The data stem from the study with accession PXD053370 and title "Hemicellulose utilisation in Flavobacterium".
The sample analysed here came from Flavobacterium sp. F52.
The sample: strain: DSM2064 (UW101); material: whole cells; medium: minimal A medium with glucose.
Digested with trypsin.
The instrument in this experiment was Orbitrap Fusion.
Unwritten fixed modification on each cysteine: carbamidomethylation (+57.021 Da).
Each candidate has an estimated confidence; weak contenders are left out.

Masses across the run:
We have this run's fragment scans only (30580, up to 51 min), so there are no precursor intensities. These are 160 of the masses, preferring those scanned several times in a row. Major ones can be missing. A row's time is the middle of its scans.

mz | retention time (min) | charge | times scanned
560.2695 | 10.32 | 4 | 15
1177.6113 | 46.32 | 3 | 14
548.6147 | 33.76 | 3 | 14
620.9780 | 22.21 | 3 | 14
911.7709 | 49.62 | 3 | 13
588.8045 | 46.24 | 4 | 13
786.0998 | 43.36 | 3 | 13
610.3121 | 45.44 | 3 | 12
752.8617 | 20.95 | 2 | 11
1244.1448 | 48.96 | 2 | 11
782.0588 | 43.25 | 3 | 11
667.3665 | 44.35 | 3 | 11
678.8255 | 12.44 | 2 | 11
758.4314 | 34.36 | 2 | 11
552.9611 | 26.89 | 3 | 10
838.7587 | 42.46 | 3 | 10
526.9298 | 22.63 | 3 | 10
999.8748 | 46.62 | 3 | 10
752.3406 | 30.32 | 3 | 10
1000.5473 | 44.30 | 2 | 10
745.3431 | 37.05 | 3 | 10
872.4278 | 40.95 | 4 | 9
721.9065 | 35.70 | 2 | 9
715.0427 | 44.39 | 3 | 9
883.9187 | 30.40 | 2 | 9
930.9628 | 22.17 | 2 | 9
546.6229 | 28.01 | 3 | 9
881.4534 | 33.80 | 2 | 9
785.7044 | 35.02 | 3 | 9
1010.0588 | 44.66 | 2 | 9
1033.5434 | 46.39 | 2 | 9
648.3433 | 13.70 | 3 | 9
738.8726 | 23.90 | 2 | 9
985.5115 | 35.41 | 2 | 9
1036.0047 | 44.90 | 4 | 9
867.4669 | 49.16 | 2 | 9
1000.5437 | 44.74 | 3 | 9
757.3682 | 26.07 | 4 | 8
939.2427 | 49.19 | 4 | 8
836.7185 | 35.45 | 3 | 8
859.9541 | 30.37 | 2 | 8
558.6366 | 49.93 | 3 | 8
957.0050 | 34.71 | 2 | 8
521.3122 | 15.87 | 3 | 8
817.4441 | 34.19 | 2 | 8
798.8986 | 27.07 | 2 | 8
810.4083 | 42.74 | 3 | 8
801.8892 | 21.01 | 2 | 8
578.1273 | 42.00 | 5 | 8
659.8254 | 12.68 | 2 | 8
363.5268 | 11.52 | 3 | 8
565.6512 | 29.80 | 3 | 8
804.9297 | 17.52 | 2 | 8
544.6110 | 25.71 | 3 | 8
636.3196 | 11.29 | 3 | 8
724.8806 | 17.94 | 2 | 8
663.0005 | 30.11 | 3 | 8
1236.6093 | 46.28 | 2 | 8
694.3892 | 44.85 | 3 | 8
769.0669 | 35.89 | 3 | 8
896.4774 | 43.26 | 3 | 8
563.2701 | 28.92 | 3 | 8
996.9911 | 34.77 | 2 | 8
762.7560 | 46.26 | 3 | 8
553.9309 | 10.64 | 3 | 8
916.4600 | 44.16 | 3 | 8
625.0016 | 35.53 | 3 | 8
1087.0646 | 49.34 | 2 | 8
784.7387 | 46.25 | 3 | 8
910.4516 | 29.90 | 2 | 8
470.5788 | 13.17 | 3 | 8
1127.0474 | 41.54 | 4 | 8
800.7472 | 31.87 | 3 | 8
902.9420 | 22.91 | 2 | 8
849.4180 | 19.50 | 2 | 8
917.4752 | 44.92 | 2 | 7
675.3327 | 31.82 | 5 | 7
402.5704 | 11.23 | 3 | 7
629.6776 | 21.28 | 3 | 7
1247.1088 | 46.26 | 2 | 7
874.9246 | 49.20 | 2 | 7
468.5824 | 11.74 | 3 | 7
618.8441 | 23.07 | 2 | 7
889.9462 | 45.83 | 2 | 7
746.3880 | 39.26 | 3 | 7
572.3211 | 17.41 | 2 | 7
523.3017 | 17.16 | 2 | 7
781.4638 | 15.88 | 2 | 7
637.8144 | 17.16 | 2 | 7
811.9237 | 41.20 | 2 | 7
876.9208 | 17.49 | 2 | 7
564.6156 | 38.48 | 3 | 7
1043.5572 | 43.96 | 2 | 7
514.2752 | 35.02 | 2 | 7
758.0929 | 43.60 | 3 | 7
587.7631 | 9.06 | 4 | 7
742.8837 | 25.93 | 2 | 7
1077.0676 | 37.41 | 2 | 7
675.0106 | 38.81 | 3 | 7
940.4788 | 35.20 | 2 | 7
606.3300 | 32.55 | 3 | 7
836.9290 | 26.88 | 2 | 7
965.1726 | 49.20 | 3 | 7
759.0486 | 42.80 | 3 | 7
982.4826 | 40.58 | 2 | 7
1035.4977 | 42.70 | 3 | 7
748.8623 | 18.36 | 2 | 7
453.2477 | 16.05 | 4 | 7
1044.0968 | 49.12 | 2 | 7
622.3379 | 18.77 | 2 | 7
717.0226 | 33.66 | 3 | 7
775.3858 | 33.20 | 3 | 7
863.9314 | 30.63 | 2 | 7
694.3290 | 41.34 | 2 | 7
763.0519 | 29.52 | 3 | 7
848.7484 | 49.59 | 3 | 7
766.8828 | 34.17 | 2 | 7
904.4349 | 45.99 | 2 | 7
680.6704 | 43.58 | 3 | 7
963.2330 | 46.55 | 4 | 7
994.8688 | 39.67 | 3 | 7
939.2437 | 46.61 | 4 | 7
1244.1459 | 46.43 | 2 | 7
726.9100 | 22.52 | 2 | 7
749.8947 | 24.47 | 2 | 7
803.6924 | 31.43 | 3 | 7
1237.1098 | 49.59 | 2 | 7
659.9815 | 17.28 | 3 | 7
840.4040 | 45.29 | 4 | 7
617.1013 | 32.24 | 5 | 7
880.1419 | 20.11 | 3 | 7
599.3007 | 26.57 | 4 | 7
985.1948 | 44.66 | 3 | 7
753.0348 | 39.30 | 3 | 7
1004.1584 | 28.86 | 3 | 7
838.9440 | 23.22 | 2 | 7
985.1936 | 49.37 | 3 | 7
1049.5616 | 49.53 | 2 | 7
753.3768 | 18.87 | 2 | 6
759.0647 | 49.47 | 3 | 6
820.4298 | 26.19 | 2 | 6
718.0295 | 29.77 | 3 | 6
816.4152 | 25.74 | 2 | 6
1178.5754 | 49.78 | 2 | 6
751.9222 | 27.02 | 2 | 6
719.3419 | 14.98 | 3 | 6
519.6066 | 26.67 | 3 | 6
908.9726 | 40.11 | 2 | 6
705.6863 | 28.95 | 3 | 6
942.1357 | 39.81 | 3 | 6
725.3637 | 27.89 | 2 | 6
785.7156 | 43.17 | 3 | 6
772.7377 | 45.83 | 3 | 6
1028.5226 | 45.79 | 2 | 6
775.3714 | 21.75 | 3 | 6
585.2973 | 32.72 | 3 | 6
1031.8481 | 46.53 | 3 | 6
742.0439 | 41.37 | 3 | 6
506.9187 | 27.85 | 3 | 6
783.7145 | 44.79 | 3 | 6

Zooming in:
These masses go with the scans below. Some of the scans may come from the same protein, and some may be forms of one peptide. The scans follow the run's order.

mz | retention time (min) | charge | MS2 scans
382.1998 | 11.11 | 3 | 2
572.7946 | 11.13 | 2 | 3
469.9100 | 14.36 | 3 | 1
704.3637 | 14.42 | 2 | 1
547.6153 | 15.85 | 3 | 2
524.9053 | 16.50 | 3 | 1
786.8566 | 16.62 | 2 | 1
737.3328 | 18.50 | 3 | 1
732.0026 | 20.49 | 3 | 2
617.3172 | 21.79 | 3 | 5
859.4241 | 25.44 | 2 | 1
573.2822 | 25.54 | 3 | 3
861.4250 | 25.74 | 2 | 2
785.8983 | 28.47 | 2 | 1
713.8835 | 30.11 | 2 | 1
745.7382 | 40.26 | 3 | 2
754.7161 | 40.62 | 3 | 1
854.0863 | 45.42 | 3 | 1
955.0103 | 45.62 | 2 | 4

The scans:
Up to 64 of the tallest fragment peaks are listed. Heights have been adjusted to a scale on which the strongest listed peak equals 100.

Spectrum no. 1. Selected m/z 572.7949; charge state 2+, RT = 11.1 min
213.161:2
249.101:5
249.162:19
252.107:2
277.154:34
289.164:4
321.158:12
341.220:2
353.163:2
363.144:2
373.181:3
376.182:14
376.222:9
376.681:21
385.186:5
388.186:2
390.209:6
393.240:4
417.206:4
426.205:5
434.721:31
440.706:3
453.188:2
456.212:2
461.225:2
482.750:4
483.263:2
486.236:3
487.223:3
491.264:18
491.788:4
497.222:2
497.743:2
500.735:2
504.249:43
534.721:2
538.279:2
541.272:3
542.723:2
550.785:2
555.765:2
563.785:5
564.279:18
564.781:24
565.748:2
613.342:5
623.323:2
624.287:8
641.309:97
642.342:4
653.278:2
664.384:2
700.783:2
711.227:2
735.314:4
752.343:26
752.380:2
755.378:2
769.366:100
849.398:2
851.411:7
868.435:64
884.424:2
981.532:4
ID: YLVQHNTNR [firm, 99%]
From: sulfate adenylyltransferase (NU08_1103, A0A444W375, Flavobacterium anhuiense)
Peak labels:
* 289.164 = y2
* 390.209 = y3
* 504.249 = y4
* 641.309 = y5
* 321.158 = y5^2
* 769.366 = y6
* 385.186 = y6^2
* 868.435 = y7
* 434.721 = y7^2
* 491.264 = y8^2
* 277.154 = b2
* 376.222 = b3
* 755.378 = b6
* 373.181 = y3-NH3
* 486.236 = y4-H2O
* 487.223 = y4-NH3
* 624.287 = y5-NH3
* 752.343 = y6-NH3
* 376.182 = y6-H2O^2
* 851.411 = y7-NH3
* 426.205 = y7-NH3^2
* 482.750 = y8-NH3^2
* 623.323 = b5-H2O
* 249.162 = a2
* 563.785 = precursor-H2O^2
* 564.279 = precursor-NH3^2
* 213.161 = internal-LV
* 252.107 = internal-HN
* 341.220 = internal-LVQ
* 564.781 = precursor-NH3^2 iso1

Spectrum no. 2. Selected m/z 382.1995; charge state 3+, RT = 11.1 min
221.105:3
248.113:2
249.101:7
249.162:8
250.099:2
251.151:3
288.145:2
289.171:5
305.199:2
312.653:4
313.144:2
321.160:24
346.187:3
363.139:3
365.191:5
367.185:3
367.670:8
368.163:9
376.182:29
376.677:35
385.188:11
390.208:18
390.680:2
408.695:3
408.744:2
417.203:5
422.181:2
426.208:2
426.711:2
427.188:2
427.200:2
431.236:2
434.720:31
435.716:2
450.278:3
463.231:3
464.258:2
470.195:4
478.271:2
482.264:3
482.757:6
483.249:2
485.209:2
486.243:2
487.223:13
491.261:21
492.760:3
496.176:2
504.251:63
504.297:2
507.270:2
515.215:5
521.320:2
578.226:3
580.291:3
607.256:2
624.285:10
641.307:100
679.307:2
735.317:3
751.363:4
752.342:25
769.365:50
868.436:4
The same neutral mass as scan 1, in a different charge state and at about the same time. Shared peaks include that scan's y4, y5, y5^2, y6, y6^2, y7, y7^2 and y8^2.
ID: YLVQHNTNR [firm, 99%]
From: sulfate adenylyltransferase (NU08_1103, A0A444W375, Flavobacterium anhuiense)
Peak labels:
* 390.208 = y3
* 504.251 = y4
* 641.307 = y5
* 321.160 = y5^2
* 769.365 = y6
* 385.188 = y6^2
* 868.436 = y7
* 434.720 = y7^2
* 491.261 = y8^2
* 486.243 = y4-H2O
* 487.223 = y4-NH3
* 624.285 = y5-NH3
* 751.363 = y6-H2O
* 752.342 = y6-NH3
* 376.182 = y6-H2O^2
* 376.677 = y6-NH3^2
* 426.208 = y7-NH3^2
* 482.264 = y8-H2O^2
* 249.162 = a2
* 365.191 = internal-VQH
* 478.271 = internal-LVQH

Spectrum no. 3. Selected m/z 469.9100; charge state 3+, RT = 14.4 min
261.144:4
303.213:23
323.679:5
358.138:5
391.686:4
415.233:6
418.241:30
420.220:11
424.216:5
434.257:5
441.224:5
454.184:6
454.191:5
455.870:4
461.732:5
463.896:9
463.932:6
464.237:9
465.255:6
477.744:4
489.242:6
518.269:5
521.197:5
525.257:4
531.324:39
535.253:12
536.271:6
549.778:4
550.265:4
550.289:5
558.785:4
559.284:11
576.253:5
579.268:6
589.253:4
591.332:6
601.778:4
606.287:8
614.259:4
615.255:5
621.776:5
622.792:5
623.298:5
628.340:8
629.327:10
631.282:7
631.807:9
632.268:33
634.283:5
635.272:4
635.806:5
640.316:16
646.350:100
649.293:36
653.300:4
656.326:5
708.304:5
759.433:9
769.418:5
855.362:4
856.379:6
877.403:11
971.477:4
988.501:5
ID: KYQDNIDIDKR [firm, 99%]
From: tRNA--hydroxylase (NU08_1144, A0A444W3Z5, Flavobacterium anhuiense)
Peak labels:
* 303.213 = y2
* 418.241 = y3
* 531.324 = y4
* 646.350 = y5
* 323.679 = y5^2
* 759.433 = y6
* 988.501 = y8
* 558.785 = y9^2
* 640.316 = y10^2
* 420.220 = b3
* 535.253 = b4
* 649.293 = b5
* 877.403 = b7
* 628.340 = y5-H2O
* 629.327 = y5-NH3
* 971.477 = y8-NH3
* 549.778 = y9-H2O^2
* 631.807 = y10-NH3^2
* 631.282 = b5-H2O
* 632.268 = b5-NH3
* 464.237 = precursor-NH3^3
* 358.138 = internal-QDN
* 521.197 = internal-YQDN

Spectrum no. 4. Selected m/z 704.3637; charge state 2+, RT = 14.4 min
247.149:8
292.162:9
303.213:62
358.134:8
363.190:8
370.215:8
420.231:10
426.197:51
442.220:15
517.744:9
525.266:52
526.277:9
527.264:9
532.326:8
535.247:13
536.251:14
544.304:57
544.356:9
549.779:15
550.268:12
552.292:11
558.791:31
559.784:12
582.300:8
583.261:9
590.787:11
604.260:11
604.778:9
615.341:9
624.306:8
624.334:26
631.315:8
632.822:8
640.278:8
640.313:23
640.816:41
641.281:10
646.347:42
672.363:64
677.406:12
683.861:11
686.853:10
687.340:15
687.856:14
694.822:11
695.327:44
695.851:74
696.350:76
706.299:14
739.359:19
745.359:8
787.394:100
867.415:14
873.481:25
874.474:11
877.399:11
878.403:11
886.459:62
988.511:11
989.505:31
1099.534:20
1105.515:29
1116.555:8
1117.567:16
Same neutral mass as scan 3, at another charge and at about the same time. The peaks in common include scan 3's b3, b4, b7, y2, y5, y8, y9^2 and y10^2.
ID: KYQDNIDIDKR [firm, 99%]
From: tRNA--hydroxylase (NU08_1144, A0A444W3Z5, Flavobacterium anhuiense)
Peak labels:
* 303.213 = y2
* 646.347 = y5
* 873.481 = y7
* 988.511 = y8
* 1116.555 = y9
* 558.791 = y9^2
* 640.313 = y10^2
* 292.162 = b2
* 420.231 = b3
* 535.247 = b4
* 877.399 = b7
* 1105.515 = b9
* 1099.534 = y9-NH3
* 549.779 = y9-H2O^2
* 550.268 = y9-NH3^2
* 631.315 = y10-H2O^2
* 745.359 = b6-NH3
* 695.851 = precursor-NH3^2
* 358.134 = internal-QDN
* 696.350 = precursor-NH3^2 iso1
* 878.403 = b7 iso1

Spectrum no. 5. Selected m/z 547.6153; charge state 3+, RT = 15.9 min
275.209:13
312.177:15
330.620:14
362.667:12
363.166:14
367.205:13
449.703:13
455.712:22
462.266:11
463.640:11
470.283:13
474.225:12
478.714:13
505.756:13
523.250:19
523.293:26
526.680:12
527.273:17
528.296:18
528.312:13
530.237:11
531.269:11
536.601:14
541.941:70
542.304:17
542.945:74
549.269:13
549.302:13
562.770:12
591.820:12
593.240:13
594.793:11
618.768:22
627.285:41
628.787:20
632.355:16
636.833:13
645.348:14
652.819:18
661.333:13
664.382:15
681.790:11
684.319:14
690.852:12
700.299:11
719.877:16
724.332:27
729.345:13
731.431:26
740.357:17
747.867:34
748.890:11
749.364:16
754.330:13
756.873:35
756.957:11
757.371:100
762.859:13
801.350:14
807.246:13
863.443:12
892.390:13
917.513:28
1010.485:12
ID: KNESQHWVEDLKK [firm, 99%]
Peak labels:
* 275.209 = y2
* 632.355 = y5
* 731.431 = y6
* 917.513 = y7
* 591.820 = y9^2
* 756.873 = y12^2
* 724.332 = b6
* 362.667 = b6^2
* 455.712 = b7^2
* 627.285 = b10^2
* 747.867 = b12^2
* 690.852 = y11-H2O^2
* 892.390 = b7-H2O
* 618.768 = b10-NH3^2
* 541.941 = precursor-NH3^3

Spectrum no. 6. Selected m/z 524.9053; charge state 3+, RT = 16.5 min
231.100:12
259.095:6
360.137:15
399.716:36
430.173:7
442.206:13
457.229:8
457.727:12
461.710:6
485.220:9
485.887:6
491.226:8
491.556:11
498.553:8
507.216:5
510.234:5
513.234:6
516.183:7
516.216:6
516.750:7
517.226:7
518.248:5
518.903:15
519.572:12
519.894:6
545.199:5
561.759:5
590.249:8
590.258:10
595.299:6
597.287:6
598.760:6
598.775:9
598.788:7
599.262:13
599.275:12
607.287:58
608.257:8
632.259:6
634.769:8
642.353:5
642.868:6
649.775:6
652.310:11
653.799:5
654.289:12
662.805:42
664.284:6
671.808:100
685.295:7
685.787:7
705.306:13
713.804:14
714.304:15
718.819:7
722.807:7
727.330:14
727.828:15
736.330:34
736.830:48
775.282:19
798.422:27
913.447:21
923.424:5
ID: TEEYHDFRGYAGK [firm, 99%]
From: sulfate adenylyltransferase (NU08_1103, A0A444W375, Flavobacterium anhuiense)
Peak labels:
* 798.422 = y7
* 399.716 = y7^2
* 913.447 = y8
* 457.229 = y8^2
* 607.287 = y10^2
* 671.808 = y11^2
* 736.330 = y12^2
* 491.226 = y12^3
* 231.100 = b2
* 360.137 = b3
* 775.282 = b6
* 649.775 = b10^2
* 685.295 = b11^2
* 713.804 = b12^2
* 516.750 = y9-H2O^2
* 598.775 = y10-NH3^2
* 662.805 = y11-H2O^2
* 727.330 = y12-H2O^2
* 727.828 = y12-NH3^2
* 518.903 = precursor-H2O^3
* 430.173 = internal-EYH
* 545.199 = internal-EYHD
* 491.556 = y12^3 iso1
* 599.275 = y10-NH3^2 iso1
* 714.304 = b12^2 iso1
* 736.830 = y12^2 iso1

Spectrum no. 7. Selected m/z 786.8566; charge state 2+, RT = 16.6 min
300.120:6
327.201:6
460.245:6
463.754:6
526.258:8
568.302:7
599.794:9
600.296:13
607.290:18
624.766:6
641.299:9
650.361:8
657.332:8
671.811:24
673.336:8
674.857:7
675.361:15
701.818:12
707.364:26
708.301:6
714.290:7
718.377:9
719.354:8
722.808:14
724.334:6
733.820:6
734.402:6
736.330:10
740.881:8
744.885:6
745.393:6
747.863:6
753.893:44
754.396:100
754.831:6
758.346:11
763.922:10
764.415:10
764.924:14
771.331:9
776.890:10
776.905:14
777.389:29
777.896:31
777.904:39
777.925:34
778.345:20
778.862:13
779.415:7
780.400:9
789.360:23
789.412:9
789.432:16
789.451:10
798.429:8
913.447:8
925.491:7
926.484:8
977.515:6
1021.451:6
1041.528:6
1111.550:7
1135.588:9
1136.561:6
The same neutral mass as scan 6, at another charge and at about the same time. Shared peaks include scan 6's y7, y8, y10^2, y11^2 and y12^2.
ID: TEEYHDFRGYAGK [good, 90%]
From: sulfate adenylyltransferase (NU08_1103, A0A444W375, Flavobacterium anhuiense)
Peak labels:
* 798.429 = y7
* 913.447 = y8
* 607.290 = y10^2
* 671.811 = y11^2
* 736.330 = y12^2
* 778.345 = precursor-NH3^2

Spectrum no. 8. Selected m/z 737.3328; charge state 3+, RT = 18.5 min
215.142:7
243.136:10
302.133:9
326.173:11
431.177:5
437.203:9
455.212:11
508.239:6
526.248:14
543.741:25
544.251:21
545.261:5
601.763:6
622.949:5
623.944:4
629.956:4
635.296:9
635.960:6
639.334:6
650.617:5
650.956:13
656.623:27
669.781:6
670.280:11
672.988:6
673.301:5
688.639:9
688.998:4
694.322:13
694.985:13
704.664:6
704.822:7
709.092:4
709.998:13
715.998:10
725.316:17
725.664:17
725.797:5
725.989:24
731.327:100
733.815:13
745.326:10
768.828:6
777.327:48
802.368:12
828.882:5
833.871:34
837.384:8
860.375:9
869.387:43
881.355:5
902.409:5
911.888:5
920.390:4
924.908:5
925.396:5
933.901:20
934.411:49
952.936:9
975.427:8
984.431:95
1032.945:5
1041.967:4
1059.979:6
ID: ELTEALSQHDFHEQNM[+15.9949]HK [firm, 99%]
Peak labels:
* 673.301 = y5
* 543.741 = y8^2
* 669.781 = y10^2
* 733.815 = y11^2
* 777.327 = y12^2
* 833.871 = y13^2
* 869.387 = y14^2
* 933.901 = y15^2
* 984.431 = y16^2
* 656.623 = y16^3
* 694.322 = y17^3
* 243.136 = b2
* 544.251 = b5
* 704.822 = b12^2
* 745.326 = y12-CH4SO^2
* 768.828 = y12-NH3^2
* 837.384 = y14-CH4SO^2
* 860.375 = y14-H2O^2
* 924.908 = y15-H2O^2
* 925.396 = y15-NH3^2
* 975.427 = y16-H2O^2
* 326.173 = b3-H2O
* 455.212 = b4-H2O
* 526.248 = b5-H2O
* 639.334 = b6-H2O
* 215.142 = a2
* 715.998 = precursor-CH4SO^3
* 731.327 = precursor-H2O^3
* 302.133 = internal-TEA

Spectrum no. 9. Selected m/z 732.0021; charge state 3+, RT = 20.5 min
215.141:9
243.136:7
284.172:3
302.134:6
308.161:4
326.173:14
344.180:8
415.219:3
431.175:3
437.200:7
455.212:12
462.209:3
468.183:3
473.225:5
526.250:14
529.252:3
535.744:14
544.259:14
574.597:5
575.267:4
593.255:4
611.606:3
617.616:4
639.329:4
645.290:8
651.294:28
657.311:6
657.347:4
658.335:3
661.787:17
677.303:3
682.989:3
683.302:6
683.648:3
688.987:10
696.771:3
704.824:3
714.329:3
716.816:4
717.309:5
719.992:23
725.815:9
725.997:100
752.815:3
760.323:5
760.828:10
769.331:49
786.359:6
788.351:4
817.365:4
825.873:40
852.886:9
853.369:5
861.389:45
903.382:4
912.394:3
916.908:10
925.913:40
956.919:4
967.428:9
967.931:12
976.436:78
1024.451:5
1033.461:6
Relative to scan 8, this peptide measures about 15.99 Da lighter. The peaks in common include scan 8's b2, b5 and b12^2. Moved by the same mass, divided by the ion's charge: that scan's y5 to 657.311, y8^2 to 535.744, y10^2 to 661.787, y11^2 to 725.815, y12^2 to 769.331.
ID: ELTEALSQHDFHEQNMHK [firm, 99%]
Peak labels:
* 284.172 = y2
* 529.252 = y4
* 657.311 = y5
* 786.359 = y6
* 462.209 = y7^2
* 535.744 = y8^2
* 593.255 = y9^2
* 661.787 = y10^2
* 725.815 = y11^2
* 769.331 = y12^2
* 825.873 = y13^2
* 861.389 = y14^2
* 925.913 = y15^2
* 976.436 = y16^2
* 651.294 = y16^3
* 688.987 = y17^3
* 243.136 = b2
* 344.180 = b3
* 473.225 = b4
* 544.259 = b5
* 657.347 = b6
* 704.824 = b12^2
* 1024.451 = b17^2
* 716.816 = y11-H2O^2
* 717.309 = y11-NH3^2
* 760.323 = y12-H2O^2
* 817.365 = y13-NH3^2
* 852.886 = y14-NH3^2
* 916.908 = y15-H2O^2
* 967.428 = y16-H2O^2
* 967.931 = y16-NH3^2
* 326.173 = b3-H2O
* 455.212 = b4-H2O
* 526.250 = b5-H2O
* 639.329 = b6-H2O
* 760.828 = b13-NH3^2
* 215.141 = a2
* 725.997 = precursor-H2O^3
* 302.134 = internal-TEA
* 415.219 = internal-LTEA
* 468.183 = internal-SQHD

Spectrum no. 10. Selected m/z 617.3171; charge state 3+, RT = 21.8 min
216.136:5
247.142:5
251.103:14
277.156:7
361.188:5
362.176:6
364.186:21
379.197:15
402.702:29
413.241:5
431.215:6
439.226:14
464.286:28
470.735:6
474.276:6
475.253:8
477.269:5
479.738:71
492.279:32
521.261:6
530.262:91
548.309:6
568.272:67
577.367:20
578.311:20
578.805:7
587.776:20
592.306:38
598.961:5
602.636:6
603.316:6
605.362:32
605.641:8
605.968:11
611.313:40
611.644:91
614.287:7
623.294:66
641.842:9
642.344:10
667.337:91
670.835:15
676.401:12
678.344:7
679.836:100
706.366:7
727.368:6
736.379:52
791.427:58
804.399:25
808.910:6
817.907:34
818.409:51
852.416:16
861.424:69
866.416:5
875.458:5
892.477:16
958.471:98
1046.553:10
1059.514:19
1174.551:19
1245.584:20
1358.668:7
ID: KSYIIADTPGHVEYTR [firm, 99%]
From: sulfate adenylyltransferase (NU08_1103, A0A444W375, Flavobacterium anhuiense)
Peak labels:
* 439.226 = y3
* 568.272 = y4
* 667.337 = y5
* 804.399 = y6
* 402.702 = y6^2
* 861.424 = y7
* 431.215 = y7^2
* 958.471 = y8
* 479.738 = y8^2
* 1059.514 = y9
* 530.262 = y9^2
* 1174.551 = y10
* 587.776 = y10^2
* 1245.584 = y11
* 623.294 = y11^2
* 1358.668 = y12
* 679.836 = y12^2
* 736.379 = y13^2
* 817.907 = y14^2
* 216.136 = b2
* 379.197 = b3
* 492.279 = b4
* 605.362 = b5
* 676.401 = b6
* 791.427 = b7
* 892.477 = b8
* 1046.553 = b10
* 592.306 = b11^2
* 641.842 = b12^2
* 706.366 = b13^2
* 470.735 = y8-H2O^2
* 521.261 = y9-H2O^2
* 614.287 = y11-H2O^2
* 670.835 = y12-H2O^2
* 727.368 = y13-H2O^2
* 808.910 = y14-H2O^2
* 852.416 = y15-H2O^2
* 361.188 = b3-H2O
* 362.176 = b3-NH3
* 474.276 = b4-H2O
* 475.253 = b4-NH3
* 875.458 = b8-NH3
* 464.286 = a4
* 577.367 = a5
* 611.313 = precursor-H2O^3
* 611.644 = precursor-NH3^3
* 251.103 = internal-SY
* 277.156 = internal-YI
* 364.186 = internal-SYI
* 413.241 = internal-IIAD
* 477.269 = internal-SYII
* 642.344 = b12^2 iso1
* 818.409 = y14^2 iso1

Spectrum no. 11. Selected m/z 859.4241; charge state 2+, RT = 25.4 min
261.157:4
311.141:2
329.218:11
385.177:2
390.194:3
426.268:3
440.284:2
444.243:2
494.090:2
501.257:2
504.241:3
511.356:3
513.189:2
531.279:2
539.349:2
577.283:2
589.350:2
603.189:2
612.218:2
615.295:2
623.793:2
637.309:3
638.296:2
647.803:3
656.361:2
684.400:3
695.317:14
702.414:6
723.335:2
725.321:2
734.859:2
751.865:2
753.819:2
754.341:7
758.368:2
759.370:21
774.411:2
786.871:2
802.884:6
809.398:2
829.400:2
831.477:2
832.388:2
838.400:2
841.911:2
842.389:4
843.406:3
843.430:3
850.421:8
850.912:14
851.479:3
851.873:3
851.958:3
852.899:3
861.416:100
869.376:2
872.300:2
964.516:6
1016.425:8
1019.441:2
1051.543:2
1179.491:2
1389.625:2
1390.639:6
ID: LSKPLYFDSYNENK [firm, 99%]
From: sulfate adenylyltransferase (NU08_1103, A0A444W375, Flavobacterium anhuiense)
Peak labels:
* 261.157 = y2
* 390.194 = y3
* 504.241 = y4
* 754.341 = y6
* 869.376 = y7
* 1016.425 = y8
* 1179.491 = y9
* 1389.625 = y11
* 695.317 = y11^2
* 759.370 = y12^2
* 802.884 = y13^2
* 329.218 = b3
* 426.268 = b4
* 539.349 = b5
* 702.414 = b6
* 964.516 = b8
* 1051.543 = b9
* 684.400 = b6-H2O
* 831.477 = b7-H2O
* 511.356 = a5
* 850.421 = precursor-H2O^2
* 850.912 = precursor-NH3^2
* 723.335 = internal-PLYFDS

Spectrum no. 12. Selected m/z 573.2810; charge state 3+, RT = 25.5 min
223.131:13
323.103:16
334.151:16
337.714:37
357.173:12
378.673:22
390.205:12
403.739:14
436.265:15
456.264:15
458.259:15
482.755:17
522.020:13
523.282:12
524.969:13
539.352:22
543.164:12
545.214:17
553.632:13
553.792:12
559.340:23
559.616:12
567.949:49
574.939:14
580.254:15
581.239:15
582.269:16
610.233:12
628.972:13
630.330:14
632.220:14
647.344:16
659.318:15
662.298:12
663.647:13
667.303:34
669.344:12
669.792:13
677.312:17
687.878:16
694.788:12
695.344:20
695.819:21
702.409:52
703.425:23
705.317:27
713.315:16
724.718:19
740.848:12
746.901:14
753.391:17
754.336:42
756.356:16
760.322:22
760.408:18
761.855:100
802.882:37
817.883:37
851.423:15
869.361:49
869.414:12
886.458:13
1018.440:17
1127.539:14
The same neutral mass as scan 11, in a different charge state and at about the same time. Recurring here: that scan's b5, b6, y6, y7 and y13^2.
ID: LSKPLYFDSYNENK [good, 90%]
From: sulfate adenylyltransferase (NU08_1103, A0A444W375, Flavobacterium anhuiense)
Peak labels:
* 390.205 = y3
* 667.303 = y5
* 334.151 = y5^2
* 754.336 = y6
* 869.361 = y7
* 802.882 = y13^2
* 539.352 = b5
* 702.409 = b6
* 482.755 = b8^2
* 581.239 = y9-H2O^2

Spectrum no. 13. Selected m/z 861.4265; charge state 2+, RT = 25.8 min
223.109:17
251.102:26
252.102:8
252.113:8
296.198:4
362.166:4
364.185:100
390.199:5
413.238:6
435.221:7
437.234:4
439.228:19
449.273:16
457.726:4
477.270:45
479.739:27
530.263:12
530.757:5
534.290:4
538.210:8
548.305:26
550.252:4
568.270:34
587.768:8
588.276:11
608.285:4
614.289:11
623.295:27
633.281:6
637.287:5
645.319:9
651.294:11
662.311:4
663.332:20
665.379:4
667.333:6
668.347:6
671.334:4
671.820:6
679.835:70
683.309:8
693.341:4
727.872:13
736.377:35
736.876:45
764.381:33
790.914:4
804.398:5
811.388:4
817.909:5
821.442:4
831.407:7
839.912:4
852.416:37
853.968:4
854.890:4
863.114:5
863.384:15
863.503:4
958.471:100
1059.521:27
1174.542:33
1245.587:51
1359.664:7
Against scan 10, this peptide measures about 128.09 Da lighter. The peaks in common include scan 10's y9, y9^2, y10, y11, y11^2, y12^2, y13^2 and y14^2. Shifted by that mass: scan 10's b3 to 251.102 (b2 here), b4 to 364.185 (b3 here), b5 to 477.270 (b4 here), b6 to 548.305 (b5 here), b7 to 663.332 (b6 here).
ID: SYIIADTPGHVEYTR [firm, 99%]
From: sulfate adenylyltransferase (NU08_1103, A0A444W375, Flavobacterium anhuiense)
Peak labels:
* 439.228 = y3
* 568.270 = y4
* 667.333 = y5
* 804.398 = y6
* 958.471 = y8
* 479.739 = y8^2
* 1059.521 = y9
* 530.263 = y9^2
* 1174.542 = y10
* 1245.587 = y11
* 623.295 = y11^2
* 679.835 = y12^2
* 736.377 = y13^2
* 817.909 = y14^2
* 251.102 = b2
* 364.185 = b3
* 477.270 = b4
* 548.305 = b5
* 663.332 = b6
* 764.381 = b7
* 614.289 = y11-H2O^2
* 727.872 = y13-NH3^2
* 645.319 = b6-H2O
* 223.109 = a2
* 449.273 = a4
* 852.416 = precursor-H2O^2
* 413.238 = internal-IIAD
* 683.309 = internal-PGHVEY
* 736.876 = y13^2 iso1

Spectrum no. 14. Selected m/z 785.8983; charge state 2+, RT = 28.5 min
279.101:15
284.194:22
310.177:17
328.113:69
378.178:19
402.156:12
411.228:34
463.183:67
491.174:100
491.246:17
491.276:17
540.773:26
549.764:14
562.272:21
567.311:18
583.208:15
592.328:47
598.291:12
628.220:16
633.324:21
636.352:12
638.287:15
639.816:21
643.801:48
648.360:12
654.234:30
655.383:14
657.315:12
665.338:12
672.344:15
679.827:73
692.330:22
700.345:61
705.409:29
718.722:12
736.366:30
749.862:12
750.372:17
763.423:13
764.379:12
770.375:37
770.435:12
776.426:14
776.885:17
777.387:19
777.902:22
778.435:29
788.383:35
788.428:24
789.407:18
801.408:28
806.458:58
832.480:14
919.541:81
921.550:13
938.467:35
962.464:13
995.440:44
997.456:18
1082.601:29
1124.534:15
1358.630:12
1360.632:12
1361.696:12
ID: VIYDAAHSFGVTYK [firm, 99%]
Peak labels:
* 310.177 = y2
* 411.228 = y3
* 567.311 = y5
* 801.408 = y7
* 938.467 = y8
* 540.773 = y10^2
* 598.291 = y11^2
* 1358.630 = y12
* 679.827 = y12^2
* 736.366 = y13^2
* 491.246 = b4
* 633.324 = b6
* 770.375 = b7
* 776.885 = precursor-H2O^2
* 777.387 = precursor-NH3^2

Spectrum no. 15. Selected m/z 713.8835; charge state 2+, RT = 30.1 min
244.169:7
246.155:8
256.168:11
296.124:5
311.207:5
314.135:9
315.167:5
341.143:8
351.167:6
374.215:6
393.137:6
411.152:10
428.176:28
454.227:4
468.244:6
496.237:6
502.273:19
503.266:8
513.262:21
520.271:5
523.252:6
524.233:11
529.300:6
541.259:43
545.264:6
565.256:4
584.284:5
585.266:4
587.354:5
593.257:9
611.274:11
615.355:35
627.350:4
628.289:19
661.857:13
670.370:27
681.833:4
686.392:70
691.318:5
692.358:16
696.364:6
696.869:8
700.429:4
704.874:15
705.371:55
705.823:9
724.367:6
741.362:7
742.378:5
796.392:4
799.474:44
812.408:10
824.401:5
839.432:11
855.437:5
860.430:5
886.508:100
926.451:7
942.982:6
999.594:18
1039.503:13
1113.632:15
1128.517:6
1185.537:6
ID: SPENLSLALQQAR [firm, 99%]
Peak labels:
* 246.155 = y2
* 374.215 = y3
* 502.273 = y4
* 615.355 = y5
* 686.392 = y6
* 799.474 = y7
* 886.508 = y8
* 999.594 = y9
* 1113.632 = y10
* 670.370 = y12^2
* 314.135 = b3
* 428.176 = b4
* 541.259 = b5
* 628.289 = b6
* 812.408 = b8
* 661.857 = y12-NH3^2
* 296.124 = b3-H2O
* 411.152 = b4-NH3
* 523.252 = b5-H2O
* 524.233 = b5-NH3
* 513.262 = a5
* 704.874 = precursor-H2O^2
* 705.371 = precursor-NH3^2
* 315.167 = internal-NLS
* 341.143 = internal-PEN
* 454.227 = internal-PENL

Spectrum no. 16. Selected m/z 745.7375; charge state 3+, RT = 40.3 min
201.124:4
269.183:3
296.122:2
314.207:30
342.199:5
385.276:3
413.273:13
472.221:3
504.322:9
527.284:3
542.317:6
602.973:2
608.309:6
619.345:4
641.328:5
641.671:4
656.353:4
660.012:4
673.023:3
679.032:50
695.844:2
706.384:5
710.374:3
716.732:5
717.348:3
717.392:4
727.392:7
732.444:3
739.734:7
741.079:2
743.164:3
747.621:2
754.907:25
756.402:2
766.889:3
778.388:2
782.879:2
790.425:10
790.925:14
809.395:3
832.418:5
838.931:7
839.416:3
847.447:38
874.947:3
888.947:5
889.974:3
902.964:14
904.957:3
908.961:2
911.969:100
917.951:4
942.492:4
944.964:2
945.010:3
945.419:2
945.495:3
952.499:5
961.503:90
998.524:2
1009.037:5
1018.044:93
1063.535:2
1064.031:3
ID: SILVENAPHGDKEILDMLIK [firm, 99%]
Peak labels:
* 504.322 = y4
* 619.345 = y5
* 706.384 = y12^2
* 754.907 = y13^2
* 790.425 = y14^2
* 847.447 = y15^2
* 911.969 = y16^2
* 1018.044 = y18^2
* 679.032 = y18^3
* 201.124 = b2
* 314.207 = b3
* 413.273 = b4
* 542.317 = b5
* 656.353 = b6
* 727.392 = b7
* 961.503 = b9
* 695.844 = b13^2
* 838.931 = y15-NH3^2
* 902.964 = y16-H2O^2
* 952.499 = y17-H2O^2
* 1009.037 = y18-H2O^2
* 710.374 = b7-NH3
* 739.734 = precursor-H2O^3
* 342.199 = internal-LVE
* 790.925 = y14^2 iso1

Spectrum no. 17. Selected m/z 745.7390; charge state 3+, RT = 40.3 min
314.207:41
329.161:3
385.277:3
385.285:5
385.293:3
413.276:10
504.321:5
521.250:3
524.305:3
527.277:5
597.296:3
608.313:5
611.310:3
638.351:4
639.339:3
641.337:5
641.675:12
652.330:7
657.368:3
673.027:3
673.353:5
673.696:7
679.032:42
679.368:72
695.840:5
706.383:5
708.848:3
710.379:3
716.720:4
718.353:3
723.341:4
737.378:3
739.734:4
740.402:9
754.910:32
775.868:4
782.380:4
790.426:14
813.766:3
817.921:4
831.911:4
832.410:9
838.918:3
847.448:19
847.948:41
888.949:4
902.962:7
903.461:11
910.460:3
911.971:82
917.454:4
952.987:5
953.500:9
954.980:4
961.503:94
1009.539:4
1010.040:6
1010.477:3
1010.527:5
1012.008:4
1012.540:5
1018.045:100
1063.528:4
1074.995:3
Same precursor as scan 16 and at about the same time. Shared peaks include scan 16's y4, y12^2, y13^2, y14^2, y15^2, y16^2, y18^2 and y18^3.
ID: SILVENAPHGDKEILDMLIK [firm, 99%]
Peak labels:
* 504.321 = y4
* 706.383 = y12^2
* 754.910 = y13^2
* 790.426 = y14^2
* 847.448 = y15^2
* 911.971 = y16^2
* 641.337 = y17^3
* 1018.045 = y18^2
* 679.032 = y18^3
* 314.207 = b3
* 413.276 = b4
* 961.503 = b9
* 902.962 = y16-H2O^2
* 903.461 = y16-NH3^2
* 952.987 = y17-NH3^2
* 1009.539 = y18-NH3^2
* 524.305 = b5-H2O
* 638.351 = b6-H2O
* 639.339 = b6-NH3
* 710.379 = b7-NH3
* 739.734 = precursor-H2O^3
* 679.368 = y18^3 iso1
* 1010.040 = y18-NH3^2 iso1

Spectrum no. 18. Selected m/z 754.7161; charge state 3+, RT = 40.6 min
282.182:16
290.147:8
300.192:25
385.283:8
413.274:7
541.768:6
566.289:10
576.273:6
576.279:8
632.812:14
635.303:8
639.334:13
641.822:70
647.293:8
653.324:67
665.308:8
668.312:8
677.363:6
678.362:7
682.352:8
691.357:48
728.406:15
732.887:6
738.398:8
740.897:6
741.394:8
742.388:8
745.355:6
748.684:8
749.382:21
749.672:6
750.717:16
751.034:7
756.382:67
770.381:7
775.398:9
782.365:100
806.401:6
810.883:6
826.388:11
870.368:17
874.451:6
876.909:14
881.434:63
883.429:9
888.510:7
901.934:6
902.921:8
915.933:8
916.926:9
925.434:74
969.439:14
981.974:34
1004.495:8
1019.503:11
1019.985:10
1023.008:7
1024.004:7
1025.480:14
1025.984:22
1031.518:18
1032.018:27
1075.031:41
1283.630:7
ID: ISVLPTHAFNSDVVESYLDR [firm, 99%]
Peak labels:
* 290.147 = y2
* 566.289 = y4
* 653.324 = y5
* 782.365 = y6
* 881.434 = y7
* 826.388 = y14^2
* 876.909 = y15^2
* 925.434 = y16^2
* 981.974 = y17^2
* 1031.518 = y18^2
* 1075.031 = y19^2
* 300.192 = b3
* 413.274 = b4
* 641.822 = b12^2
* 691.357 = b13^2
* 740.897 = b14^2
* 635.303 = y5-H2O
* 916.926 = y16-NH3^2
* 1023.008 = y18-NH3^2
* 282.182 = b3-H2O
* 632.812 = b12-H2O^2
* 682.352 = b13-H2O^2
* 385.283 = a4
* 668.312 = internal-PTHAFN
* 741.394 = b14^2 iso1
* 1032.018 = y18^2 iso1

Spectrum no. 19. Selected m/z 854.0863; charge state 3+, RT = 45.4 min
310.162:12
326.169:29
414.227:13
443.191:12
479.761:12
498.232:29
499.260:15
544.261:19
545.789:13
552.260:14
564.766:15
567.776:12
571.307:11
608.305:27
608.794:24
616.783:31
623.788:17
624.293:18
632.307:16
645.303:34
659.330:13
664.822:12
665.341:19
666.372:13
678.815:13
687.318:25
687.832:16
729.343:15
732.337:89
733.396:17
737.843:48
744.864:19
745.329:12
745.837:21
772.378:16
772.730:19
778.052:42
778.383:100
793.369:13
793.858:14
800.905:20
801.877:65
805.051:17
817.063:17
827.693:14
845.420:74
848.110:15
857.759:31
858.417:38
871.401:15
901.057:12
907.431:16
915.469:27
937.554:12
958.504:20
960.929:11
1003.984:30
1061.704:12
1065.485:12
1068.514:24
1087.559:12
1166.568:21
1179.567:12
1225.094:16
ID: LDPVMMDKNTSIEQLLSFYMGK [firm, 99%]
Peak labels:
* 498.232 = y4
* 645.303 = y5
* 732.337 = y6
* 845.420 = y7
* 958.504 = y8
* 479.761 = y8^2
* 608.305 = y10^2
* 1068.514 = y18^2
* 1166.568 = y20^2
* 778.052 = y20^3
* 326.169 = b3
* 687.318 = b6
* 616.783 = b11^2
* 737.843 = b13^2
* 801.877 = b14^2
* 858.417 = b15^2
* 793.369 = b14-NH3^2
* 443.191 = internal-DPVM
* 778.383 = y20^3 iso1

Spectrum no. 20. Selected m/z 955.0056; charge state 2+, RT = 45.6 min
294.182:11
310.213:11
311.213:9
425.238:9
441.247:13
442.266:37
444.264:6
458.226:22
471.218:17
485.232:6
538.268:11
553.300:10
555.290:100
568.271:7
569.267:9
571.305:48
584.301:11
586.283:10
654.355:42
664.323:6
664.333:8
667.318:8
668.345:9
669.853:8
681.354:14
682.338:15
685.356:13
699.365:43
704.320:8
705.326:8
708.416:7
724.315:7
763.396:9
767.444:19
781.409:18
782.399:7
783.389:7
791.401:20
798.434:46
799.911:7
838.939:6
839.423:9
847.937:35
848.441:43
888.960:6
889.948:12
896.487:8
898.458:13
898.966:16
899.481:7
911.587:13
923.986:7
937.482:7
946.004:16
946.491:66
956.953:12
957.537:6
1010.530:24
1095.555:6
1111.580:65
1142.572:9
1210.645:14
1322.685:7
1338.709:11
ID: ITLNEQVTNELVNFFK [firm, 99%]
Peak labels:
* 294.182 = y2
* 441.247 = y3
* 555.290 = y4
* 654.355 = y5
* 767.444 = y6
* 896.487 = y7
* 1010.530 = y8
* 1111.580 = y9
* 1210.645 = y10
* 1338.709 = y11
* 669.853 = y11^2
* 791.401 = y13^2
* 847.937 = y14^2
* 898.458 = y15^2
* 442.266 = b4
* 571.305 = b5
* 699.365 = b6
* 798.434 = b7
* 899.481 = b8
* 1142.572 = b10
* 538.268 = y4-NH3
* 782.399 = y13-H2O^2
* 838.939 = y14-H2O^2
* 839.423 = y14-NH3^2
* 889.948 = y15-NH3^2
* 310.213 = b3-H2O
* 425.238 = b4-NH3
* 553.300 = b5-H2O
* 681.354 = b6-H2O
* 682.338 = b6-NH3
* 781.409 = b7-NH3
* 946.004 = precursor-H2O^2
* 946.491 = precursor-NH3^2
* 458.226 = internal-TLNE
* 471.218 = internal-NEQV
* 485.232 = internal-LNEQ
* 848.441 = y14^2 iso1
* 898.966 = y15^2 iso1

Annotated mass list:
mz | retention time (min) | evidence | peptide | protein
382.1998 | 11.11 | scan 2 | YLVQHNTNR | sulfate adenylyltransferase (A0A444W375)
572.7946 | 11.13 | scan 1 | YLVQHNTNR | sulfate adenylyltransferase (A0A444W375)
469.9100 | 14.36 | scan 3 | KYQDNIDIDKR | tRNA--hydroxylase (A0A444W3Z5)
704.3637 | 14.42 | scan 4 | KYQDNIDIDKR | tRNA--hydroxylase (A0A444W3Z5)
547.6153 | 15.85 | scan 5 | KNESQHWVEDLKK | -
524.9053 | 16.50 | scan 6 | TEEYHDFRGYAGK | sulfate adenylyltransferase (A0A444W375)
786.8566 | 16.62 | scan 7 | TEEYHDFRGYAGK | sulfate adenylyltransferase (A0A444W375)
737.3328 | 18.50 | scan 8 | ELTEALSQHDFHEQNM[+15.9949]HK | -
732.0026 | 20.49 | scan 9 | ELTEALSQHDFHEQNMHK | -
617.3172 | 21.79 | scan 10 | KSYIIADTPGHVEYTR | sulfate adenylyltransferase (A0A444W375)
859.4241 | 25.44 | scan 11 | LSKPLYFDSYNENK | sulfate adenylyltransferase (A0A444W375)
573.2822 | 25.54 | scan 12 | LSKPLYFDSYNENK | sulfate adenylyltransferase (A0A444W375)
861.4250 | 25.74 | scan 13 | SYIIADTPGHVEYTR | sulfate adenylyltransferase (A0A444W375)
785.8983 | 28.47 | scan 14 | VIYDAAHSFGVTYK | -
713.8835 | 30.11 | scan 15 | SPENLSLALQQAR | -
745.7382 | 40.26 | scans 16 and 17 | SILVENAPHGDKEILDMLIK | -
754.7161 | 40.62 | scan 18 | ISVLPTHAFNSDVVESYLDR | -
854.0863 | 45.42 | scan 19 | LDPVMMDKNTSIEQLLSFYMGK | -
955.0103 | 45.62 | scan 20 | ITLNEQVTNELVNFFK | -

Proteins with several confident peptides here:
- Scans 1, 2, 6, 7, 10, 11, 12 and 13: 5 peptides of sulfate adenylyltransferase (NU08_1103, A0A444W375, Flavobacterium anhuiense). These scans cover residues 81-96, 233-245, 334-342 and 379-392 of its 414 residues.